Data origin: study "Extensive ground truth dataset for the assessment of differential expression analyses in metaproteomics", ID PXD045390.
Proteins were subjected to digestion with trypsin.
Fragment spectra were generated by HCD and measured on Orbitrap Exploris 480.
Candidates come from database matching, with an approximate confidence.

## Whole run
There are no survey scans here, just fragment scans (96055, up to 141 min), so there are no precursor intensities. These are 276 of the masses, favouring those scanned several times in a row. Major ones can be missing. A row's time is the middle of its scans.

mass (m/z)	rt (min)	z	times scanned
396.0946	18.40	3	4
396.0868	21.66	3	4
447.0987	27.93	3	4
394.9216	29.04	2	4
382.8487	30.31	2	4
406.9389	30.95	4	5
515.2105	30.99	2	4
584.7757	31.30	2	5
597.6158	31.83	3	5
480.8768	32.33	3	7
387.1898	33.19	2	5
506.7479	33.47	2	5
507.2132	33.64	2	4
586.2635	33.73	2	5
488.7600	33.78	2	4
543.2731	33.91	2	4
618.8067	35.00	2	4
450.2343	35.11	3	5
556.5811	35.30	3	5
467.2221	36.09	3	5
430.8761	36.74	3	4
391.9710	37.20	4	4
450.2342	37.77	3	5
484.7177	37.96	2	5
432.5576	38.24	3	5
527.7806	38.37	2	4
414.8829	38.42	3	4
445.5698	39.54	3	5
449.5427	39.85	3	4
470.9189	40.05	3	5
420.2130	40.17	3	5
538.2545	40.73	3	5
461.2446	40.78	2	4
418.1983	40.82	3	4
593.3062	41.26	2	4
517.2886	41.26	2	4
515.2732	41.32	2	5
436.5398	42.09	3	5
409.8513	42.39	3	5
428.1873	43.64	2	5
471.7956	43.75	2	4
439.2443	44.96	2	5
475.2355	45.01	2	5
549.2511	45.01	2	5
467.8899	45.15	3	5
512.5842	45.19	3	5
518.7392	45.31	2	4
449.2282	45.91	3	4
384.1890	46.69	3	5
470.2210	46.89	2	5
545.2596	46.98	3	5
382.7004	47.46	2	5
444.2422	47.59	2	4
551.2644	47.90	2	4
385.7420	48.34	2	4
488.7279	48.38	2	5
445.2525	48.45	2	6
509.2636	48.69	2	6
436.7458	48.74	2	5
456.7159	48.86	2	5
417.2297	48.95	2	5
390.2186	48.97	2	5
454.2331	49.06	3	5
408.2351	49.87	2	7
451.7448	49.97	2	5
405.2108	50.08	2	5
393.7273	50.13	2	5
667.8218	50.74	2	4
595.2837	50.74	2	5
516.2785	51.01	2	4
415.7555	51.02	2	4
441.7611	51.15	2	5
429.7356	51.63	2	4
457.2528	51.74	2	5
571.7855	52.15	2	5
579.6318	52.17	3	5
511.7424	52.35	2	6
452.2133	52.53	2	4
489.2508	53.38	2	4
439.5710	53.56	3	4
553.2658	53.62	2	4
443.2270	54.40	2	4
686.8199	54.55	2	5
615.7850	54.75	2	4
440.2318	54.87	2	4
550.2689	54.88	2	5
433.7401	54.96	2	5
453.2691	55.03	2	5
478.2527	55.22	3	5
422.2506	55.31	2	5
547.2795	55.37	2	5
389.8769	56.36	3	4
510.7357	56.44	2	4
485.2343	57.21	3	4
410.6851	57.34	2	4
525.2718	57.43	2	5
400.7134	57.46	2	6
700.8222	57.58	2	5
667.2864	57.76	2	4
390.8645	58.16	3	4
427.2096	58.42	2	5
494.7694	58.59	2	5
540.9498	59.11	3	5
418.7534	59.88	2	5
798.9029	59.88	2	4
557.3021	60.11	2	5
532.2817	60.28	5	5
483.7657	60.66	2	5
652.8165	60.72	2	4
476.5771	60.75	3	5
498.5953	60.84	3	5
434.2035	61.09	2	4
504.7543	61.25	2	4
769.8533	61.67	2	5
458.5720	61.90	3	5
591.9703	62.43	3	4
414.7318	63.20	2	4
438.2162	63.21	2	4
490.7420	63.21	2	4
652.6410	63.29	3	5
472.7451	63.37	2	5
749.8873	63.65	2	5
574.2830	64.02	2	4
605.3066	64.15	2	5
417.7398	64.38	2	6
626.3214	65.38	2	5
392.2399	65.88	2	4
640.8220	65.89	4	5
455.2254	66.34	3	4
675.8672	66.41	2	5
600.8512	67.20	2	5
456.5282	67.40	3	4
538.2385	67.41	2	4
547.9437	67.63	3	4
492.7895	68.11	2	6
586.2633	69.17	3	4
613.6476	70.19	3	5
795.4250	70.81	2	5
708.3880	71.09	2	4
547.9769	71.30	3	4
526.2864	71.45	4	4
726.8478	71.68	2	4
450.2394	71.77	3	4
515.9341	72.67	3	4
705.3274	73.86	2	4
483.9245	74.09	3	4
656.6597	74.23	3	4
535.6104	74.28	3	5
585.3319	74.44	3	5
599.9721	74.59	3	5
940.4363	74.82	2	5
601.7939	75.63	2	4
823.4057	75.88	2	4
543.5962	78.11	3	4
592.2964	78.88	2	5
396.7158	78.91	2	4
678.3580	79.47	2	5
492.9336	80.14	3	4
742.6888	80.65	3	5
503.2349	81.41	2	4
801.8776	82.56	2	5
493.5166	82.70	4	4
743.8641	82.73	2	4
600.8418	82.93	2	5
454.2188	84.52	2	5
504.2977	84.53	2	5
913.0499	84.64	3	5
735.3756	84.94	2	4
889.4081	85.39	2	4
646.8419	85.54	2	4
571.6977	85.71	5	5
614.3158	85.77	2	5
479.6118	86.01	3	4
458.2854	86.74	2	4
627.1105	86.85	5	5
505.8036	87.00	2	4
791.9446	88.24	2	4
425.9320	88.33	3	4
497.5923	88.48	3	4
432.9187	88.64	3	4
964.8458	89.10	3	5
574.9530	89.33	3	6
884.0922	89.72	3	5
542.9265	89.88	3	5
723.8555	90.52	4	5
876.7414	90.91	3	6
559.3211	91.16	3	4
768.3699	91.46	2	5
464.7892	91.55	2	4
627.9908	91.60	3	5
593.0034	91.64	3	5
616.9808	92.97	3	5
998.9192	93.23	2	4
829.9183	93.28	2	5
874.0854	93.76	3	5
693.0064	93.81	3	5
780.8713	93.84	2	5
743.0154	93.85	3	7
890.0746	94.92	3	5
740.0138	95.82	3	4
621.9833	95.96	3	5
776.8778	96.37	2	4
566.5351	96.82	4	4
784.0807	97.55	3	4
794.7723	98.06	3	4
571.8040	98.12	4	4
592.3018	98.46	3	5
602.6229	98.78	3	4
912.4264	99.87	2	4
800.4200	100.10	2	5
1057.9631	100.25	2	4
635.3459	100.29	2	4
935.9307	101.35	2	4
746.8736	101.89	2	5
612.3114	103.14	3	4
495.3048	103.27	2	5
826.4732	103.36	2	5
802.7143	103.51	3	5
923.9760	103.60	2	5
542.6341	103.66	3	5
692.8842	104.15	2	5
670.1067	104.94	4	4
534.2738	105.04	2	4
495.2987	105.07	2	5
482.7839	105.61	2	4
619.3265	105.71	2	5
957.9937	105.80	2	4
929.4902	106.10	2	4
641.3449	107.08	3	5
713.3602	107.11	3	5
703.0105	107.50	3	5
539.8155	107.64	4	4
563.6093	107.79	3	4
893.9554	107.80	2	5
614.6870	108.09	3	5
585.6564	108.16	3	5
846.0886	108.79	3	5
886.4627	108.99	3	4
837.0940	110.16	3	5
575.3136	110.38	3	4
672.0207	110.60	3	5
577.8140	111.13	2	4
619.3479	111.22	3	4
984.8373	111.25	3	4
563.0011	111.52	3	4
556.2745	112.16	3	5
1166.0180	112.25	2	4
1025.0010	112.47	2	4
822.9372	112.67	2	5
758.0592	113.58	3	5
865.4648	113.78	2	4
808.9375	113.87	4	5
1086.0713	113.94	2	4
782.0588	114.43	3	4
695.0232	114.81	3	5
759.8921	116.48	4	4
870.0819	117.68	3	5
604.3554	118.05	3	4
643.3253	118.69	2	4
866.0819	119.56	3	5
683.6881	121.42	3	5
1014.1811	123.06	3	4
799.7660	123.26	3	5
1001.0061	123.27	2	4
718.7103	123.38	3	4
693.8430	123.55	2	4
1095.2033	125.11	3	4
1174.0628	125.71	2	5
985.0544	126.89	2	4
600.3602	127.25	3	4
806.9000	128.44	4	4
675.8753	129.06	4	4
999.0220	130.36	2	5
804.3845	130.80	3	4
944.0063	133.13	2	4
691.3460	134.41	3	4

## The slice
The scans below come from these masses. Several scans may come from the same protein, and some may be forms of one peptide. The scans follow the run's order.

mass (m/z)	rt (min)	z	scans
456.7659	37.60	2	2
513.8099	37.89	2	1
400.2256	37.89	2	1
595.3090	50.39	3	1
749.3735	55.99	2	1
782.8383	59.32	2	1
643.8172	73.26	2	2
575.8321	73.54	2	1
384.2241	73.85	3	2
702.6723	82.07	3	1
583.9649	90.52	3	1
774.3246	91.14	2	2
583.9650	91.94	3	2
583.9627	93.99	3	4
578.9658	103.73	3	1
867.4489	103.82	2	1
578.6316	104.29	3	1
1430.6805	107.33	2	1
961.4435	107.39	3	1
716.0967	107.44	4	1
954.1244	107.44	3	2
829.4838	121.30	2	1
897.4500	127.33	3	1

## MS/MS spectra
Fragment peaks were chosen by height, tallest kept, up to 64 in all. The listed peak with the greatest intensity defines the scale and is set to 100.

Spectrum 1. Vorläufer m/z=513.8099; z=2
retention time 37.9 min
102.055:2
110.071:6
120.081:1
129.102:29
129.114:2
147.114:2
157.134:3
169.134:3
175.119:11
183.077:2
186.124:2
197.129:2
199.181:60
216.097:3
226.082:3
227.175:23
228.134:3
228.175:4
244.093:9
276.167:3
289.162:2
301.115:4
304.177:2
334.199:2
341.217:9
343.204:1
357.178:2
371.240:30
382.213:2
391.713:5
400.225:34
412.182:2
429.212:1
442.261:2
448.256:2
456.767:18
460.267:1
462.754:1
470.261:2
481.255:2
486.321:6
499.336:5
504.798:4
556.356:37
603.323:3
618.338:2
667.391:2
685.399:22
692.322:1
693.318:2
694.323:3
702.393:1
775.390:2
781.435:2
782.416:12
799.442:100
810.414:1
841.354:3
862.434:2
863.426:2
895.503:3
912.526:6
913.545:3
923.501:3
Possible sequences:
* LLNEGKPVR picked at isotope +1 (secure, 99%)
Fragment assignments: {"799.442": "y7", "199.181": "a2", "556.356": "y5", "400.225": "y7++", "371.240": "y3", "227.175": "b2", "685.399": "y6", "456.767": "y8++", "782.416": "y7-NH3", "175.119": "y1", "244.093": "internal NE", "341.217": "b3", "912.526": "y8", "499.336": "y4", "391.713": "y7-NH3++", "504.798": "precursor-NH3++", "301.115": "internal NEG", "216.097": "internal NE-CO", "228.134": "internal LN", "169.134": "internal PV-CO", "226.082": "internal NE-H2O", "895.503": "y8-NH3", "470.261": "b4", "197.129": "internal PV", "448.256": "y8-NH3++", "357.178": "internal LNE", "334.199": "y6-H2O++", "667.391": "y6-H2O", "102.055": "imm E", "129.114": "imm R", "186.124": "internal GK", "781.435": "y7-H2O", "343.204": "y6++", "429.212": "internal NEGK"}

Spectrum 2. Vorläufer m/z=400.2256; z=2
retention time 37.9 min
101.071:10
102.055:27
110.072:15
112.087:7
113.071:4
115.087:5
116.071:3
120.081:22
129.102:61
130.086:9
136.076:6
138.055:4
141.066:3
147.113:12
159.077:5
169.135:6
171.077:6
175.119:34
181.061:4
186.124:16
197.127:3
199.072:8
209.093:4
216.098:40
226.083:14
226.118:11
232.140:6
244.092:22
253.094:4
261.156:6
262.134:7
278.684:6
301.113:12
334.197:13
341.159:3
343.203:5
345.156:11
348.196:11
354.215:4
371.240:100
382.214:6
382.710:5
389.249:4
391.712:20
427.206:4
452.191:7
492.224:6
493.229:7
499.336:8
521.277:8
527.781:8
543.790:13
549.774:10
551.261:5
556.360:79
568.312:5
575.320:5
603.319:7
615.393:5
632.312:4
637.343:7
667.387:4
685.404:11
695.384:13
Possible sequences:
* NEGKPVR (probable, 95%)
Fragment assignments: {"371.240": "y3", "556.360": "y5", "216.098": "a2", "175.119": "y1", "102.055": "imm E", "244.092": "b2", "391.712": "precursor-NH3++", "186.124": "internal GK", "226.083": "b2-H2O", "334.197": "y6-H2O++", "301.113": "b3", "685.404": "y6", "499.336": "y4", "112.087": "imm R-NH3", "169.135": "internal PV-CO", "278.684": "y5++", "343.203": "y6++", "354.215": "y3-NH3", "667.387": "y6-H2O", "197.127": "internal PV"}

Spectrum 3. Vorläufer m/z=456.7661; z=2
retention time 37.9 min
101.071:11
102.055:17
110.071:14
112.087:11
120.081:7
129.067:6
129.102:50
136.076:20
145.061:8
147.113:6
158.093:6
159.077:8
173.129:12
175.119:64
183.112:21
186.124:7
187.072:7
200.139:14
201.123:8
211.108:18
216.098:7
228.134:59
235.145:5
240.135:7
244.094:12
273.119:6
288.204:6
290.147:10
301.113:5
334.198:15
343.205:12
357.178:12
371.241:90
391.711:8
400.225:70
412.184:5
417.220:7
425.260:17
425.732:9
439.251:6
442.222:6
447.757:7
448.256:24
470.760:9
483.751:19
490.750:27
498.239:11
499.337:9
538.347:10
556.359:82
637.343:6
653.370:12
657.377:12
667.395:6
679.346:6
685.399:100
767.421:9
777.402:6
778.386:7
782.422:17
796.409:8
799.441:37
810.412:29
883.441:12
Relative to scan 2, the neutral mass is about 113.08 Da heavier. Shared peaks include that scan's y1, y3, y4, y5, y6 and y6++. Moved by the same mass: scan 2's b2 to 357.178 (b3 here).
Possible sequences:
* LNEGKPVR (secure, 99%)
Fragment assignments: {"685.399": "y6", "371.241": "y3", "556.359": "y5", "400.225": "y7++", "175.119": "y1", "228.134": "b2", "799.441": "y7", "448.256": "precursor-NH3++", "211.108": "b2-NH3", "102.055": "imm E", "782.422": "y7-NH3", "334.198": "y6-H2O++", "200.139": "a2", "357.178": "b3", "343.205": "y6++", "244.094": "internal NE", "112.087": "imm R-NH3", "499.337": "y4", "391.711": "y7-NH3++", "159.077": "internal EG-CO", "186.124": "internal GK", "447.757": "precursor-H2O++", "216.098": "internal NE-CO", "187.072": "internal EG", "158.093": "y1-NH3", "667.395": "y6-H2O", "301.113": "internal NEG"}

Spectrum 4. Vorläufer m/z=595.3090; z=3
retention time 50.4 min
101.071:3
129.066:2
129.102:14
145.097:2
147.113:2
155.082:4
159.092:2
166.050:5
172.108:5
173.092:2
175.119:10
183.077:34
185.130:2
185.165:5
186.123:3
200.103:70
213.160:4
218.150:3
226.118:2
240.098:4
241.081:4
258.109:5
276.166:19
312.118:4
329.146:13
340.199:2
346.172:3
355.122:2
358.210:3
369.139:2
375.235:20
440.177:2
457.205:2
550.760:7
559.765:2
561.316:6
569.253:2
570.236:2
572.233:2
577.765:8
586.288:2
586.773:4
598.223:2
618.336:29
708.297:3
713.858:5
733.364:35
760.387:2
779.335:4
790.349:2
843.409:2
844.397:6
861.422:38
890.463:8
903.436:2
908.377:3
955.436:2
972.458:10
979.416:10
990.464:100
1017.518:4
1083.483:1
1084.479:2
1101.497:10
Possible sequences:
* GTKAPQAAGVIHSDFER (probable, 90%)
Fragment assignments: {"175.119": "y1", "713.858": "y13++", "358.210": "b4", "101.071": "imm Q", "790.349": "y6", "340.199": "b4-H2O", "226.118": "y3++", "903.436": "y7"}
Likely also present: AQEQDGWVTR, 2+, precursor 595.28. Ions: b2 200.103, y2 276.166, b3 329.146, y3 375.235, b4 457.205, y4 561.316, b5 572.233, y5 618.336, y6 733.364, y7 861.422, y8 990.464

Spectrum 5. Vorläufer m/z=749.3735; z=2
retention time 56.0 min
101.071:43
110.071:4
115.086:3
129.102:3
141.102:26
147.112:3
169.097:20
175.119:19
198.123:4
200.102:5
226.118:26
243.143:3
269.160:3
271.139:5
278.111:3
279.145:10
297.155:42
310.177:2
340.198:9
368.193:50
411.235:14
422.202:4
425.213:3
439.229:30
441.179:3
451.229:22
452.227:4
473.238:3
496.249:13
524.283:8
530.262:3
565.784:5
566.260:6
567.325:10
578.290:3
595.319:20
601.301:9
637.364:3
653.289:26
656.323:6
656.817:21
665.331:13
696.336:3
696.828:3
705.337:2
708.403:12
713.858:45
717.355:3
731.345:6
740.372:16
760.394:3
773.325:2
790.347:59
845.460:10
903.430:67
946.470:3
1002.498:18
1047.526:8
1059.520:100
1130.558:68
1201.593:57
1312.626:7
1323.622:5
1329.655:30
Compared with scan 4, the neutral mass is about 286.17 Da lighter. Shared peaks include scan 4's y1, y6, y7 and y13++.
Possible sequences:
* APQAAGVIHSDFER (secure, 99%)
Fragment assignments: {"1059.520": "y9", "1130.558": "y10", "903.430": "y7", "790.347": "y6", "1201.593": "y11", "368.193": "b4", "713.858": "y13++", "101.071": "imm Q", "297.155": "b3", "1329.655": "y12", "439.229": "b5", "653.289": "y5", "141.102": "a2", "226.118": "internal PQ", "451.229": "y3", "656.817": "y12-NH3++", "595.319": "b7", "169.097": "b2", "175.119": "y1", "1002.498": "y8", "740.372": "precursor-H2O++", "411.235": "a5", "665.331": "y12++", "496.249": "b6", "708.403": "b8", "845.460": "b9", "279.145": "b3-H2O", "567.325": "a7", "340.198": "a4", "601.301": "y11++", "524.283": "internal PQAAGV", "1047.526": "b11", "1312.626": "y12-NH3", "656.323": "y12-H2O++", "566.260": "y4", "565.784": "y10++", "200.102": "internal QA", "1323.622": "b13", "271.139": "internal QAA", "110.071": "imm H", "422.202": "b5-NH3", "198.123": "internal PQ-CO", "530.262": "y9++", "578.290": "b7-NH3", "425.213": "internal PQAAG", "269.160": "a3", "773.325": "y6-NH3", "705.337": "y13-NH3++"}

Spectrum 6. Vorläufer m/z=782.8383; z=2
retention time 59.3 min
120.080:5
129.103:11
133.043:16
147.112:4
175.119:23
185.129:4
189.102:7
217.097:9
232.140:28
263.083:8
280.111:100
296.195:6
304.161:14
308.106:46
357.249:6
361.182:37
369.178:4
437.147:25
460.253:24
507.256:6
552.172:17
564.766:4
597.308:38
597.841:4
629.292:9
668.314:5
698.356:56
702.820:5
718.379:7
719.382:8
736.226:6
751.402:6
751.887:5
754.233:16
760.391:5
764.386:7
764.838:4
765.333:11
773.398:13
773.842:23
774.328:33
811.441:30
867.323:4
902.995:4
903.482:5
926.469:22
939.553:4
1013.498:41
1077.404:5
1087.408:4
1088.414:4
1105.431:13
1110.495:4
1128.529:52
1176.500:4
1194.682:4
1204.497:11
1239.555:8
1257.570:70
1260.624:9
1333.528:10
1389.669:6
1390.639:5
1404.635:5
Possible sequences:
* C[Carbamidomethyl]FEDSDITHVEGR (secure, 99%)
Fragment assignments: {"280.111": "a2", "1257.570": "y11", "698.356": "y6", "1128.529": "y10", "308.106": "b2", "1013.498": "y9", "597.308": "y5", "361.182": "y3", "774.328": "precursor-NH3++", "811.441": "y7", "232.140": "y2", "437.147": "b3", "460.253": "y4", "175.119": "y1", "773.842": "precursor-H2O++", "926.469": "y8", "552.172": "b4", "133.043": "a1", "754.233": "b6", "1105.431": "b9", "1204.497": "b10", "1333.528": "b11", "629.292": "y11++", "1239.555": "y11-H2O", "736.226": "b6-H2O", "507.256": "y9++", "702.820": "y12++", "120.080": "imm F", "1404.635": "y12", "867.323": "b7", "1176.500": "a10", "1088.414": "b9-H2O isotope", "1087.408": "b9-H2O", "564.766": "y10++"}

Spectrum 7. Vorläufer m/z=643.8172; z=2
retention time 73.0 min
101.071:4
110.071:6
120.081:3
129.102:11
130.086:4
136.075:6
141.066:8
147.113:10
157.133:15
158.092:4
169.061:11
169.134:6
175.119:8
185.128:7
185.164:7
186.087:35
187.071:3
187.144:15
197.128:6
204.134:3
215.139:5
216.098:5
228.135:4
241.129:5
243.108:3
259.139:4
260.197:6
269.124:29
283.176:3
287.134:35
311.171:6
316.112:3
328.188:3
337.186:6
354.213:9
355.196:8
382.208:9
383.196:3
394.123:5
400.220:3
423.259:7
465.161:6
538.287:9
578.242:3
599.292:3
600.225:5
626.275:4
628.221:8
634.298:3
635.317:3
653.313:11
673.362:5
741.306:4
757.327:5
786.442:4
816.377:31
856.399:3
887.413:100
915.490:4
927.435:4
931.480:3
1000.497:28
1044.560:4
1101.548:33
Possible sequences:
* ANTIAYDDYIK (secure, 99%)
Fragment assignments: {"887.413": "y7", "287.134": "b3", "186.087": "b2", "1101.548": "y9", "816.377": "y6", "269.124": "b3-H2O", "1000.497": "y8", "187.144": "internal TI-CO", "157.133": "internal IA-CO", "653.313": "y5", "129.102": "y1-H2O", "169.061": "b2-NH3", "147.113": "y1", "538.287": "y4", "382.208": "b4-H2O", "423.259": "y3", "185.128": "internal IA", "260.197": "y2", "465.161": "internal AYDD", "136.075": "imm Y", "197.128": "internal TI-H2O", "215.139": "internal TI", "394.123": "internal YDD", "216.098": "internal NT", "130.086": "y1-NH3", "158.092": "a2", "259.139": "a3", "400.220": "b4", "599.292": "y10-H2O++", "383.196": "b4-NH3"}

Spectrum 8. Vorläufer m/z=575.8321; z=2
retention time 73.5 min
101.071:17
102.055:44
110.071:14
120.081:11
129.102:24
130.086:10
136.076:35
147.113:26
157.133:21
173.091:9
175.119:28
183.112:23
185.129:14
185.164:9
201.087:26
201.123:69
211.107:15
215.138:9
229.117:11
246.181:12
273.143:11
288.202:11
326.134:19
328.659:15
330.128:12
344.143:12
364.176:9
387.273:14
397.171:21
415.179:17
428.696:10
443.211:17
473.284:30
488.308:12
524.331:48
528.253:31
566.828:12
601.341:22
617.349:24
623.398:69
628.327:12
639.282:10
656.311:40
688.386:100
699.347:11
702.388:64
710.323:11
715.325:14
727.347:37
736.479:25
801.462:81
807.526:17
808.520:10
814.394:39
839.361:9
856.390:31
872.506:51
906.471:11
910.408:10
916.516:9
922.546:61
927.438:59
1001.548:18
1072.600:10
Possible sequences:
* EVDAIVHVLR (secure, 99%)
Fragment assignments: {"201.123": "a2", "623.398": "y5", "922.546": "y8", "524.331": "y4", "102.055": "a1", "175.119": "y1", "736.479": "y6", "397.171": "b4-H2O", "326.134": "b3-H2O", "807.526": "y7", "415.179": "b4", "211.107": "b2-H2O", "110.071": "imm H", "387.273": "y3", "566.828": "precursor-H2O++", "344.143": "b3", "288.202": "y2", "229.117": "b2"}
Likely also present: QRNEQAEAIAEELVK, 3+, precursor 576.63. Ions: y1 147.113, y2 246.181, y4 488.308, b4 528.253, y5 617.349, b5 656.311, y6 688.386, b6 727.347, b7 856.390, y8 872.506, y9 1001.548

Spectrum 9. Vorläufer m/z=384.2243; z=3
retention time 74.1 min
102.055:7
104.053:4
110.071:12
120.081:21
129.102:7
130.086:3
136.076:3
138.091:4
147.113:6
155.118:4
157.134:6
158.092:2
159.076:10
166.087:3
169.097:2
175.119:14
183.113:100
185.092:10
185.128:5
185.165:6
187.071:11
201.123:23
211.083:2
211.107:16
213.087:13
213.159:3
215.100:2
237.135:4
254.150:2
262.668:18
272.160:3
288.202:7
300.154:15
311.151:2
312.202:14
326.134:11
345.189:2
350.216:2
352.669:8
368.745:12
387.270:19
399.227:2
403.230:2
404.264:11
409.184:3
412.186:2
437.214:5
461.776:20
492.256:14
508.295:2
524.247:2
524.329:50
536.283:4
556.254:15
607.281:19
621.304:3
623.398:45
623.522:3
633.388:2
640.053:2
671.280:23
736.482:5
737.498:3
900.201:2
The same neutral mass as scan 8, in a different charge state. The peaks in common include that scan's y1, y2, y3, y4, y5 and y6.
Possible sequences:
* EVDAIVHVLR (secure, 99%)
Fragment assignments: {"524.329": "y4", "623.398": "y5", "201.123": "a2", "461.776": "y8++", "387.270": "y3", "262.668": "y4++", "211.107": "b2-H2O", "300.154": "internal DAI", "175.119": "y1", "312.202": "y5++", "368.745": "y6++", "110.071": "imm H", "187.071": "internal DA", "326.134": "b3-H2O", "404.264": "y7++", "159.076": "internal DA-CO", "288.202": "y2", "102.055": "a1", "185.165": "internal IV-CO", "157.134": "internal AI-CO", "736.482": "y6", "185.128": "internal AI", "237.135": "internal VH", "213.159": "internal IV", "350.216": "internal IVH", "215.100": "internal VD", "158.092": "y1-NH3"}

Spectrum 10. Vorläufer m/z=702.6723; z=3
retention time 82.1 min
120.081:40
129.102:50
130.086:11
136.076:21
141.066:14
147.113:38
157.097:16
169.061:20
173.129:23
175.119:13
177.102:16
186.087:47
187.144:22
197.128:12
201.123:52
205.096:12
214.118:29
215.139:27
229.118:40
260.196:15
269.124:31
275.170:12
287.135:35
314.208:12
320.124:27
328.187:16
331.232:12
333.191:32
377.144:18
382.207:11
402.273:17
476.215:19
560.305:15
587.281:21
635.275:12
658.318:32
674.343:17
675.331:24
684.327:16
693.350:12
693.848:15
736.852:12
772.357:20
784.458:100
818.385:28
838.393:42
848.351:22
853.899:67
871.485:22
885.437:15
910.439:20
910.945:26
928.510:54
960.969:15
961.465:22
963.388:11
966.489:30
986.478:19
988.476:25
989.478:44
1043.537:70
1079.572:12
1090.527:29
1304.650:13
Against scan 7, this peptide measures about 819.38 Da heavier. The peaks in common include that scan's b2, b3 and y1. Shifted by that mass: that scan's y2 to 1079.572 (y10 here).
Possible sequences:
* ANTIAYDDYIKYN[Deamidated]GEVGAK (secure, 98%)
Fragment assignments: {"853.899": "y15++", "201.123": "y2-NH3", "129.102": "y1-H2O", "186.087": "b2", "838.393": "y8", "147.113": "y1", "287.135": "b3", "269.124": "b3-H2O", "966.489": "y9", "818.385": "y14++", "910.945": "y16++ isotope", "675.331": "y7", "961.465": "y17++ isotope", "136.076": "imm Y", "169.061": "b2-NH3", "910.439": "y16++", "560.305": "y6", "960.969": "y17++", "1079.572": "y10", "275.170": "y3", "736.852": "y13++", "130.086": "y1-NH3", "382.207": "b4-H2O"}

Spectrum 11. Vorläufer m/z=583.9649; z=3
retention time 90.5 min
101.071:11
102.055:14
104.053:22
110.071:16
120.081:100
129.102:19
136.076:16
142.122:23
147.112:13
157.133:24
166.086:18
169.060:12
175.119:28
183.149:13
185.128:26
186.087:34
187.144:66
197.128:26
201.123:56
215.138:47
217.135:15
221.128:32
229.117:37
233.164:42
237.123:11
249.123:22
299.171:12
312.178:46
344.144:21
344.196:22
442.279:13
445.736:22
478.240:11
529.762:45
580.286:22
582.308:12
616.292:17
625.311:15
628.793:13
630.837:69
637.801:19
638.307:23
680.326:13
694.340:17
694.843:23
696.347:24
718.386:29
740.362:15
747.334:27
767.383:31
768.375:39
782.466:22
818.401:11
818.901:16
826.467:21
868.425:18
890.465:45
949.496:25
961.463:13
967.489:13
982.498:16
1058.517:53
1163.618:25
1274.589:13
Possible sequences:
* ITFIDTPGHAAFTAMR picked at isotope +1 (probable, 90%)
Fragment assignments: {"120.081": "imm F", "187.144": "a2", "1058.517": "y10", "215.138": "b2", "529.762": "y10++", "767.383": "y7", "175.119": "y1", "197.128": "b2-H2O", "696.347": "y6", "694.843": "y13++ isotope", "638.307": "y12++ isotope", "580.286": "y11++", "104.053": "imm M", "344.196": "b3-H2O", "637.801": "y12++", "694.340": "y13++", "818.901": "y15++ isotope", "110.071": "imm H", "982.498": "b9", "625.311": "y5", "628.793": "y12-H2O++", "961.463": "y9", "1274.589": "y12", "818.401": "y15++", "478.240": "y4"}
Likely also present: VEDFPPVVQAELDHR, 3+, precursor 584.30. Ions: b2 229.117, y2 312.178, b3 344.144, y6 740.362, y7 868.425, y8 967.489, y10 1163.618

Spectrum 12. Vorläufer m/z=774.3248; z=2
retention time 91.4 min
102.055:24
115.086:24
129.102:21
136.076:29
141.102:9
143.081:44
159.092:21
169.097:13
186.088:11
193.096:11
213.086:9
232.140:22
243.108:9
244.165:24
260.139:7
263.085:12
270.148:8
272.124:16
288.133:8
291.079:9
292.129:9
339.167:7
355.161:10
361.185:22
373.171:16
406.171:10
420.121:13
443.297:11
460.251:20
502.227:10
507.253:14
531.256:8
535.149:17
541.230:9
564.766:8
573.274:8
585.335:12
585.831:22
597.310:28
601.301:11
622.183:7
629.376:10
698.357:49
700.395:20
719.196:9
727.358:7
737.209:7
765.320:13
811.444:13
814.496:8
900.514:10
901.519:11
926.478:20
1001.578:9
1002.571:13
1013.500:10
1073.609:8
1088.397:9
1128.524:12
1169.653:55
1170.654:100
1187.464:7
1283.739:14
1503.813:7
Against scan 6, this peptide measures about 17.03 Da lighter. Shared peaks include scan 6's y4, y5, y6, y7, y9, y9++, y10 and y10++. Moved by the same mass: scan 6's b2 to 291.079, b3 to 420.121, b4 to 535.149, b6 to 737.209, b9 to 1088.397.
Possible sequences:
* C[Pyro-carbamidomethyl]FEDSDITHVEGR (favoured, 75%)
Fragment assignments: {"698.357": "y6", "597.310": "y5", "102.055": "imm E", "361.185": "y3", "232.140": "y2", "460.251": "y4", "535.149": "b4", "507.253": "y9++", "811.444": "y7", "765.320": "precursor-H2O++", "420.121": "b3", "1128.524": "y10", "263.085": "a2", "1013.500": "y9", "1088.397": "b9", "291.079": "b2", "719.196": "b6-H2O", "564.766": "y10++", "622.183": "b5", "737.209": "b6", "1187.464": "b10"}

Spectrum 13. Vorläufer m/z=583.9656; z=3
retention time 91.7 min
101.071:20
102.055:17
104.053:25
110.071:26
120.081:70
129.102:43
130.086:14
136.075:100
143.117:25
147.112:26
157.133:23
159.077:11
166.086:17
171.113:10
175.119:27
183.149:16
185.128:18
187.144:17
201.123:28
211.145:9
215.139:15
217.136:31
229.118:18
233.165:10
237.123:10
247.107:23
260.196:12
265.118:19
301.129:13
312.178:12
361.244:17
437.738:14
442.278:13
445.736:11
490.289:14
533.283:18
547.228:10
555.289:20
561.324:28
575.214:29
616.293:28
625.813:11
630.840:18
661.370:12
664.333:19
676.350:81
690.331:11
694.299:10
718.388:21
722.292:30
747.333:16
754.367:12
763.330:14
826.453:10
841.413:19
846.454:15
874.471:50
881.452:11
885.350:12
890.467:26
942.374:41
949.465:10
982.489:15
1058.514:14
Possible sequences:
* DKDSVAM[Oxidation]LPIMEGSLK (probable, 90%)
Fragment assignments: {"874.471": "y8", "129.102": "y1-H2O", "616.293": "b6", "147.112": "y1", "104.053": "imm M", "664.333": "y6", "102.055": "imm E", "437.738": "y8++", "763.330": "b7", "130.086": "y1-NH3", "260.196": "y2"}
Likely also present: EYYHFYGLDAETLK, 3+, precursor 583.61. Ions: y3 361.244, y4 490.289, y5 561.324, y6 676.350, y8 846.454

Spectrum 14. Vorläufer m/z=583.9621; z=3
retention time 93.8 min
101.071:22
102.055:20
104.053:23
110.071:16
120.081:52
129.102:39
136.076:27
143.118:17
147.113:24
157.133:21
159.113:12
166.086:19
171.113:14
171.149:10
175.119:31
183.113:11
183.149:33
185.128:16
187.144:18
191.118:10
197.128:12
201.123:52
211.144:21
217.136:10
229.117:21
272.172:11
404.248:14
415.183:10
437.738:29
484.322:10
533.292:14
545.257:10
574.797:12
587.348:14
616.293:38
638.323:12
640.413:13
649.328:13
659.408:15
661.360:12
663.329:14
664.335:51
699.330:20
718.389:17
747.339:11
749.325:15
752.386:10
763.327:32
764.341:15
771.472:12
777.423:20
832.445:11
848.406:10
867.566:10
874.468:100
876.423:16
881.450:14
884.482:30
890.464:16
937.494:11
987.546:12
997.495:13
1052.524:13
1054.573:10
The same precursor as scan 13, but 2 min later. Recurring here: scan 13's b6, b7, y1, y6, y8 and y8++.
Possible sequences:
* DKDSVAM[Oxidation]LPIMEGSLK (secure, 99%)
Fragment assignments: {"874.468": "y8", "664.335": "y6", "129.102": "y1-H2O", "616.293": "b6", "763.327": "b7", "437.738": "y8++", "147.113": "y1", "104.053": "imm M", "777.423": "y7", "699.330": "b7-CH4SO", "102.055": "imm E", "404.248": "y4", "533.292": "y5", "987.546": "y9", "545.257": "b5"}

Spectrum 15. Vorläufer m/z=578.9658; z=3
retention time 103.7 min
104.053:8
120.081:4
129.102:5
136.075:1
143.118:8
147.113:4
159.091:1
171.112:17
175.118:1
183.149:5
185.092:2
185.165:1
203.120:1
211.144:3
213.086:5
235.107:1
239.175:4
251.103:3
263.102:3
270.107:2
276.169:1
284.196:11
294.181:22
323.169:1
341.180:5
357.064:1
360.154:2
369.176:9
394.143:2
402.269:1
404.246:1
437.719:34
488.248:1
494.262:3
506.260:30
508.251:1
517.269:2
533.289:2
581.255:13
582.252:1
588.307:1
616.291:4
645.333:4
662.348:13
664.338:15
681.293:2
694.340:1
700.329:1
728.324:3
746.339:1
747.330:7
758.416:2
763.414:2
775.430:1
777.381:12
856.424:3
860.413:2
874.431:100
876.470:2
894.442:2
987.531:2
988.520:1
Possible sequences:
* DKDSVAMLPIMEGSLK picked at isotope +1 (probable, 90%)
Fragment assignments: {"664.338": "y6", "104.053": "imm M", "747.330": "b7", "129.102": "y1-H2O", "616.291": "b6", "147.113": "y1", "860.413": "b8", "533.289": "y5", "694.340": "b13++", "404.246": "y4"}

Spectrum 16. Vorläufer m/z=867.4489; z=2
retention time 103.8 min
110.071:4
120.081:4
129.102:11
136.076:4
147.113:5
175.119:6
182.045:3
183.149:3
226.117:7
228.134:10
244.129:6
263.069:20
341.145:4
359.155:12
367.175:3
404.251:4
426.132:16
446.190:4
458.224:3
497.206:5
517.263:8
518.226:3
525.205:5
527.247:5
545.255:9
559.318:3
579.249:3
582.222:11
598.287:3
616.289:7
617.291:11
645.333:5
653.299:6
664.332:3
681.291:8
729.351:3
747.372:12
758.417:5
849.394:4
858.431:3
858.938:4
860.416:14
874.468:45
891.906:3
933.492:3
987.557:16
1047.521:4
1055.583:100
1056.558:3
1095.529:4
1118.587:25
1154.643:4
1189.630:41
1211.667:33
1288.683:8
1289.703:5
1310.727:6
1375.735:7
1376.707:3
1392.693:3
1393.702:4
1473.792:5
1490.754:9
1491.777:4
Relative to scan 14, the neutral mass is about 15.98 Da lighter. Recurring here: that scan's b5, b6, y1, y4, y6, y8 and y9.
Possible sequences:
* DKDSVAMLPIMEGSLK (secure, 99%)
Fragment assignments: {"874.468": "y8", "1189.630": "y11", "1118.587": "y10", "987.557": "y9", "860.416": "b8", "359.155": "b3", "129.102": "y1-H2O", "545.255": "b5", "1490.754": "y14", "517.263": "a5", "1288.683": "y12", "226.117": "b2-H2O", "1375.735": "y13", "616.289": "b6", "244.129": "b2", "147.113": "y1", "527.247": "b5-H2O", "446.190": "b4", "404.251": "y4", "858.938": "precursor-NH3++", "341.145": "b3-H2O", "664.332": "y6", "598.287": "b6-H2O", "858.431": "precursor-H2O++"}
Likely also present: DM[Oxidation]YVGVPTVIGAGGVER, 2+, precursor 868.44. Ions: y1 175.119, b2 263.069, b3 426.132, b5 582.222, y7 645.333, b6 681.291, y8 758.417, y11 1055.583, y12 1154.643, y13 1211.667

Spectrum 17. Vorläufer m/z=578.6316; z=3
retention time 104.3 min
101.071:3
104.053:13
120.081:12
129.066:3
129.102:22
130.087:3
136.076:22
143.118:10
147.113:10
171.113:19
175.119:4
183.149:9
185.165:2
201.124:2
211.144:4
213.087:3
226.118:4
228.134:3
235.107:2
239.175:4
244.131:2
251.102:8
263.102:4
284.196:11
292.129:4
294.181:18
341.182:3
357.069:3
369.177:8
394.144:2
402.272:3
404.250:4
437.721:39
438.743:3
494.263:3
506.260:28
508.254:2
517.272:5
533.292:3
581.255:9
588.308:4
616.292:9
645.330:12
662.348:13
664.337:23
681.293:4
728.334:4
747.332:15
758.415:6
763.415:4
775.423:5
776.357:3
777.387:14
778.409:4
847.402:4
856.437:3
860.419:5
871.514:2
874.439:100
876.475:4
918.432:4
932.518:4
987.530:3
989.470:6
The same neutral mass as scan 16, at another charge and at about the same time. The peaks in common include that scan's b2, b6, b8, y1, y4 and y6.
Possible sequences:
* DKDSVAMLPIMEGSLK (secure, 99%)
Fragment assignments: {"664.337": "y6", "129.102": "y1-H2O", "747.332": "b7", "104.053": "imm M", "147.113": "y1", "616.292": "b6", "860.419": "b8", "226.118": "b2-H2O", "404.250": "y4", "533.292": "y5", "130.087": "y1-NH3", "244.131": "b2"}

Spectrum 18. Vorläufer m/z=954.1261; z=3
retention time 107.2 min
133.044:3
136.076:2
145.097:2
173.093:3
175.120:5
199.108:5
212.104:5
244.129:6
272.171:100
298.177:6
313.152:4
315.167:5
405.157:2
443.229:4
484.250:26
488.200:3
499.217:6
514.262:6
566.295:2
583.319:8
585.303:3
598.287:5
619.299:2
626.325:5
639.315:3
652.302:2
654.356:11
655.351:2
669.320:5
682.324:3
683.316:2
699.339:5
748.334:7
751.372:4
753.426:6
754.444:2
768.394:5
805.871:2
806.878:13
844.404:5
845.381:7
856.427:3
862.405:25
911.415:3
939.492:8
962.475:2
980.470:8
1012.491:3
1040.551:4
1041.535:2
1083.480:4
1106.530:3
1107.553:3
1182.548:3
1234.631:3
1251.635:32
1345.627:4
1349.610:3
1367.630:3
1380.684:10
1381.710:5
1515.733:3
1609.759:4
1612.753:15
Possible sequences:
* TAAAQAANYPFC[Carbamidomethyl]TIEPNTGEVAVPDPR (secure, 99%)
Fragment assignments: {"272.171": "y2", "1251.635": "y12", "484.250": "y4", "862.405": "b9", "654.356": "y6", "1380.684": "y13", "583.319": "y5", "939.492": "y9", "748.334": "internal PFC[Carbamidomethyl]TIE", "845.381": "b9-NH3", "499.217": "internal PNTGE", "514.262": "b6", "244.129": "b3", "753.426": "y7", "699.339": "b8", "598.287": "internal PNTGEV", "175.120": "y1", "844.404": "b9-H2O", "315.167": "b4", "626.325": "y12++", "212.104": "internal PN", "1609.759": "b15", "313.152": "internal PNT", "443.229": "b5", "1040.551": "y10", "173.093": "b2", "682.324": "b8-NH3", "1106.530": "b11", "1349.610": "b13-H2O", "1367.630": "b13", "585.303": "b7", "133.044": "imm C(cam)", "405.157": "internal PFC[Carbamidomethyl]", "566.295": "y5-NH3", "136.076": "imm Y", "145.097": "a2"}

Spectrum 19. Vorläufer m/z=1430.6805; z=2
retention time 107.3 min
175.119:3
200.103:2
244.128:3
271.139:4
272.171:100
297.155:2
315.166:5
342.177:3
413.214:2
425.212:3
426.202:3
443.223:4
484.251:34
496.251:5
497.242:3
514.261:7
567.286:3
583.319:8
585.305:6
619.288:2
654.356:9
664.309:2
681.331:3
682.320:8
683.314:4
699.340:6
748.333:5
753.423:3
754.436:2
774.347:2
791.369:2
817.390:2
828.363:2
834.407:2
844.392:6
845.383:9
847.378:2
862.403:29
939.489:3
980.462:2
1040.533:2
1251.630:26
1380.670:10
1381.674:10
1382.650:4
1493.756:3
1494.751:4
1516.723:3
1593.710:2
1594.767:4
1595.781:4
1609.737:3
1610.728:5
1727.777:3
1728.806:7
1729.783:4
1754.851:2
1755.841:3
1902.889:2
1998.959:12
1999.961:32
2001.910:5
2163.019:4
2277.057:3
The same neutral mass as scan 18, at another charge and at about the same time. Recurring here: scan 18's y4, y5, y6, y7, y9, y10, y12 and y13.
Possible sequences:
* TAAAQAANYPFC[Carbamidomethyl]TIEPNTGEVAVPDPR (secure, 99%)
Fragment assignments: {"272.171": "y2", "484.251": "y4", "862.403": "b9", "1251.630": "y12", "1998.959": "y18", "1381.674": "y13 isotope", "1380.670": "y13", "845.383": "b9-NH3", "654.356": "y6", "682.320": "b8-NH3", "583.319": "y5", "514.261": "b6", "844.392": "b9-H2O", "699.340": "b8", "748.333": "internal PFC[Carbamidomethyl]TIE", "1610.728": "b15 isotope", "496.251": "b6-H2O", "315.166": "b4", "443.223": "b5", "1494.751": "y14 isotope", "271.139": "internal AAQ", "939.489": "y9", "244.128": "b3", "567.286": "b7-H2O", "342.177": "internal AAAQ", "753.423": "y7", "681.331": "b8-H2O", "426.202": "b5-NH3", "425.212": "b5-H2O", "1609.737": "b15", "1493.756": "y14", "175.119": "y1", "619.288": "internal PFC[Carbamidomethyl]TI", "297.155": "b4-H2O", "200.103": "internal AQ", "834.407": "a9", "1040.533": "y10"}

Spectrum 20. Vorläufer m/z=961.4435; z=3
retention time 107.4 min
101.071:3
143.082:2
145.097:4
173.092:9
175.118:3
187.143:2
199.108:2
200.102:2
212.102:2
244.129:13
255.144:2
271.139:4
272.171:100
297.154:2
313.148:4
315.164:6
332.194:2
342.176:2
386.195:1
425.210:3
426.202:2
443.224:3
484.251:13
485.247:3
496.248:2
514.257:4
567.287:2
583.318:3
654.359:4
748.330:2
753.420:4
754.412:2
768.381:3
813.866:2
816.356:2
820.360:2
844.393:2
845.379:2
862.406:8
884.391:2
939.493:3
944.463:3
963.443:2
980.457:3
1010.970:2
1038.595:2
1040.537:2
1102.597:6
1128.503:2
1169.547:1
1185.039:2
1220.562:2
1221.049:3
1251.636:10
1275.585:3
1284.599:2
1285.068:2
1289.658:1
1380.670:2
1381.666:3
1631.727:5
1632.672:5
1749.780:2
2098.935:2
Possible sequences: not identified

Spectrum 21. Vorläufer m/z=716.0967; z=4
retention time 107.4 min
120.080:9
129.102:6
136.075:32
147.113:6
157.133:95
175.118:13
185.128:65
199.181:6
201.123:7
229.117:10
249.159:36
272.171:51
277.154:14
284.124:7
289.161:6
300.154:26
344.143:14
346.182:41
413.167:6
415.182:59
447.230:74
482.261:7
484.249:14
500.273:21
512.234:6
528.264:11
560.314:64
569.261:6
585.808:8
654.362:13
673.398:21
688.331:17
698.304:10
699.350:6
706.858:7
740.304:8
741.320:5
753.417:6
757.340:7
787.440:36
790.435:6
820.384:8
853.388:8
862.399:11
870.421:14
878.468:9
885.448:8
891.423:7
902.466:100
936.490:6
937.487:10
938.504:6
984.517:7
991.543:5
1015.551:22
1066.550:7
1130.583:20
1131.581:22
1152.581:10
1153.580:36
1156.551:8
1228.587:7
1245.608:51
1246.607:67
Possible sequences:
* TAAAQAANYPFC[Carbamidomethyl]TIEPNTGEVAVPDPR picked at isotope +1 (probable, 85%)
Fragment assignments: {"272.171": "y2", "136.075": "imm Y", "484.249": "y4", "175.118": "y1", "654.362": "y6", "862.399": "b9", "120.080": "imm F", "699.350": "b8", "753.417": "y7"}

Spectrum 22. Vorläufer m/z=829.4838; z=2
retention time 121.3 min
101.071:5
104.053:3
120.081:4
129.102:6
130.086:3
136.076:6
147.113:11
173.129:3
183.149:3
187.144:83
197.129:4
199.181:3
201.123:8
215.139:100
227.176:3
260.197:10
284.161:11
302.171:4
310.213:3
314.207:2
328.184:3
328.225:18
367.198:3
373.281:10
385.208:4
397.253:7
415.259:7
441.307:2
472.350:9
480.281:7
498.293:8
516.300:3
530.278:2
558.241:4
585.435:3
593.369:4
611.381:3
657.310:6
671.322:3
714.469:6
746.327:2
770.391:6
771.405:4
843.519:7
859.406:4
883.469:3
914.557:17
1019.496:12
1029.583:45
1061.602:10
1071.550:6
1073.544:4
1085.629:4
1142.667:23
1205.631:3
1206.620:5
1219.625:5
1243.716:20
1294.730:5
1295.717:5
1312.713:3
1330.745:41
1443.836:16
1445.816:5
Possible sequences:
* TLLSTLDAEEIVILK (secure, 99%)
Fragment assignments: {"215.139": "b2", "187.144": "a2", "1029.583": "y9", "1330.745": "y12", "1142.667": "y10", "1243.716": "y11", "328.225": "b3", "914.557": "y8", "1443.836": "y13", "147.113": "y1", "284.161": "internal LST-H2O", "260.197": "y2", "373.281": "y3", "472.350": "y4", "498.293": "b5-H2O", "201.123": "internal LS", "843.519": "y7", "415.259": "b4", "129.102": "y1-H2O", "1073.544": "b10", "197.129": "b2-H2O", "302.171": "internal LST", "227.176": "internal LL", "585.435": "y5", "173.129": "internal LS-CO", "310.213": "b3-H2O", "130.086": "y1-NH3", "611.381": "b6-H2O", "199.181": "internal LL-CO", "516.300": "b5", "314.207": "internal LLS"}

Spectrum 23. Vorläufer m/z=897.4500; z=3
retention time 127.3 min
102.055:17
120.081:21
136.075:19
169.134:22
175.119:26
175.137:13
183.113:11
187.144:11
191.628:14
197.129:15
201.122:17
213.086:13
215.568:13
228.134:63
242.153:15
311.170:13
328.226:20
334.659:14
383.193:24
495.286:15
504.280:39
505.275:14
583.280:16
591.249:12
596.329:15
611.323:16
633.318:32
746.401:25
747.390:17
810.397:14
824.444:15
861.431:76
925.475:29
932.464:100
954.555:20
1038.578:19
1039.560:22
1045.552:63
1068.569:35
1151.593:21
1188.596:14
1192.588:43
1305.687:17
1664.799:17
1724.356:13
Possible sequences:
* INPVADAETIETELM[Oxidation]LADLESLER picked at isotope +2 (secure, 99%)
Fragment assignments: {"932.464": "y8", "861.431": "y7", "228.134": "b2", "1045.552": "y9", "1192.588": "y10", "504.280": "y4", "633.318": "y5", "175.119": "y1", "746.401": "y6", "383.193": "internal PVAD", "169.134": "internal PV-CO", "102.055": "imm E", "201.122": "internal SL", "1664.799": "y14", "1305.687": "y11", "197.129": "internal PV", "495.286": "b5", "810.397": "b8", "311.170": "internal NPV", "183.113": "internal SL-H2O"}

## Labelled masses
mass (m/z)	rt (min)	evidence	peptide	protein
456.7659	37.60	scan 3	LNEGKPVR	ychF
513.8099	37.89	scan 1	LLNEGKPVR picked at isotope +1	ychF
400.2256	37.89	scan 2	NEGKPVR	ychF
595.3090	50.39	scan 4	GTKAPQAAGVIHSDFER	ychF
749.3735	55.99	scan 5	APQAAGVIHSDFER	ychF
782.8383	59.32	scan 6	C[Carbamidomethyl]FEDSDITHVEGR	ychF
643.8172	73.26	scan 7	ANTIAYDDYIK	ychF
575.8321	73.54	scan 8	EVDAIVHVLR	ychF
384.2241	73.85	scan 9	EVDAIVHVLR	ychF
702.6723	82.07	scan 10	ANTIAYDDYIKYN[Deamidated]GEVGAK	ychF
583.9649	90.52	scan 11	ITFIDTPGHAAFTAMR picked at isotope +1	infB
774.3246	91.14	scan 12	C[Pyro-carbamidomethyl]FEDSDITHVEGR (uncertain)	ychF, if the peptide is right
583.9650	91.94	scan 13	DKDSVAM[Oxidation]LPIMEGSLK	ychF
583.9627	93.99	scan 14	DKDSVAM[Oxidation]LPIMEGSLK	ychF
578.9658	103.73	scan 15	DKDSVAMLPIMEGSLK picked at isotope +1	ychF
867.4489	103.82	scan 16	DKDSVAMLPIMEGSLK	ychF
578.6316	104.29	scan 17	DKDSVAMLPIMEGSLK	ychF
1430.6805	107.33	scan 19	TAAAQAANYPFC[Carbamidomethyl]TIEPNTGEVAVPDPR	ychF
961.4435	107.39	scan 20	unlabelled	-
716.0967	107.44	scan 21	TAAAQAANYPFC[Carbamidomethyl]TIEPNTGEVAVPDPR picked at isotope +1	ychF
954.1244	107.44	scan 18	TAAAQAANYPFC[Carbamidomethyl]TIEPNTGEVAVPDPR	ychF
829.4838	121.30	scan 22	TLLSTLDAEEIVILK	ychF
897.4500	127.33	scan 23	INPVADAETIETELM[Oxidation]LADLESLER picked at isotope +2	ychF

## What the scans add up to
- Scans 1, 2, 3, 4, 5, 6, 7, 8, 9, 10, 13, 14, 15, 16, 17, 18, 19, 21, 22 and 23: 13 peptides of Ribosome-binding ATPase YchF (ychF, Q1MDL0, Rhizobium johnstonii). These scans cover residues 29-55, 101-147, 160-199, 306-322 and 327-345 of its 371 residues. Scan 12 may belong here too.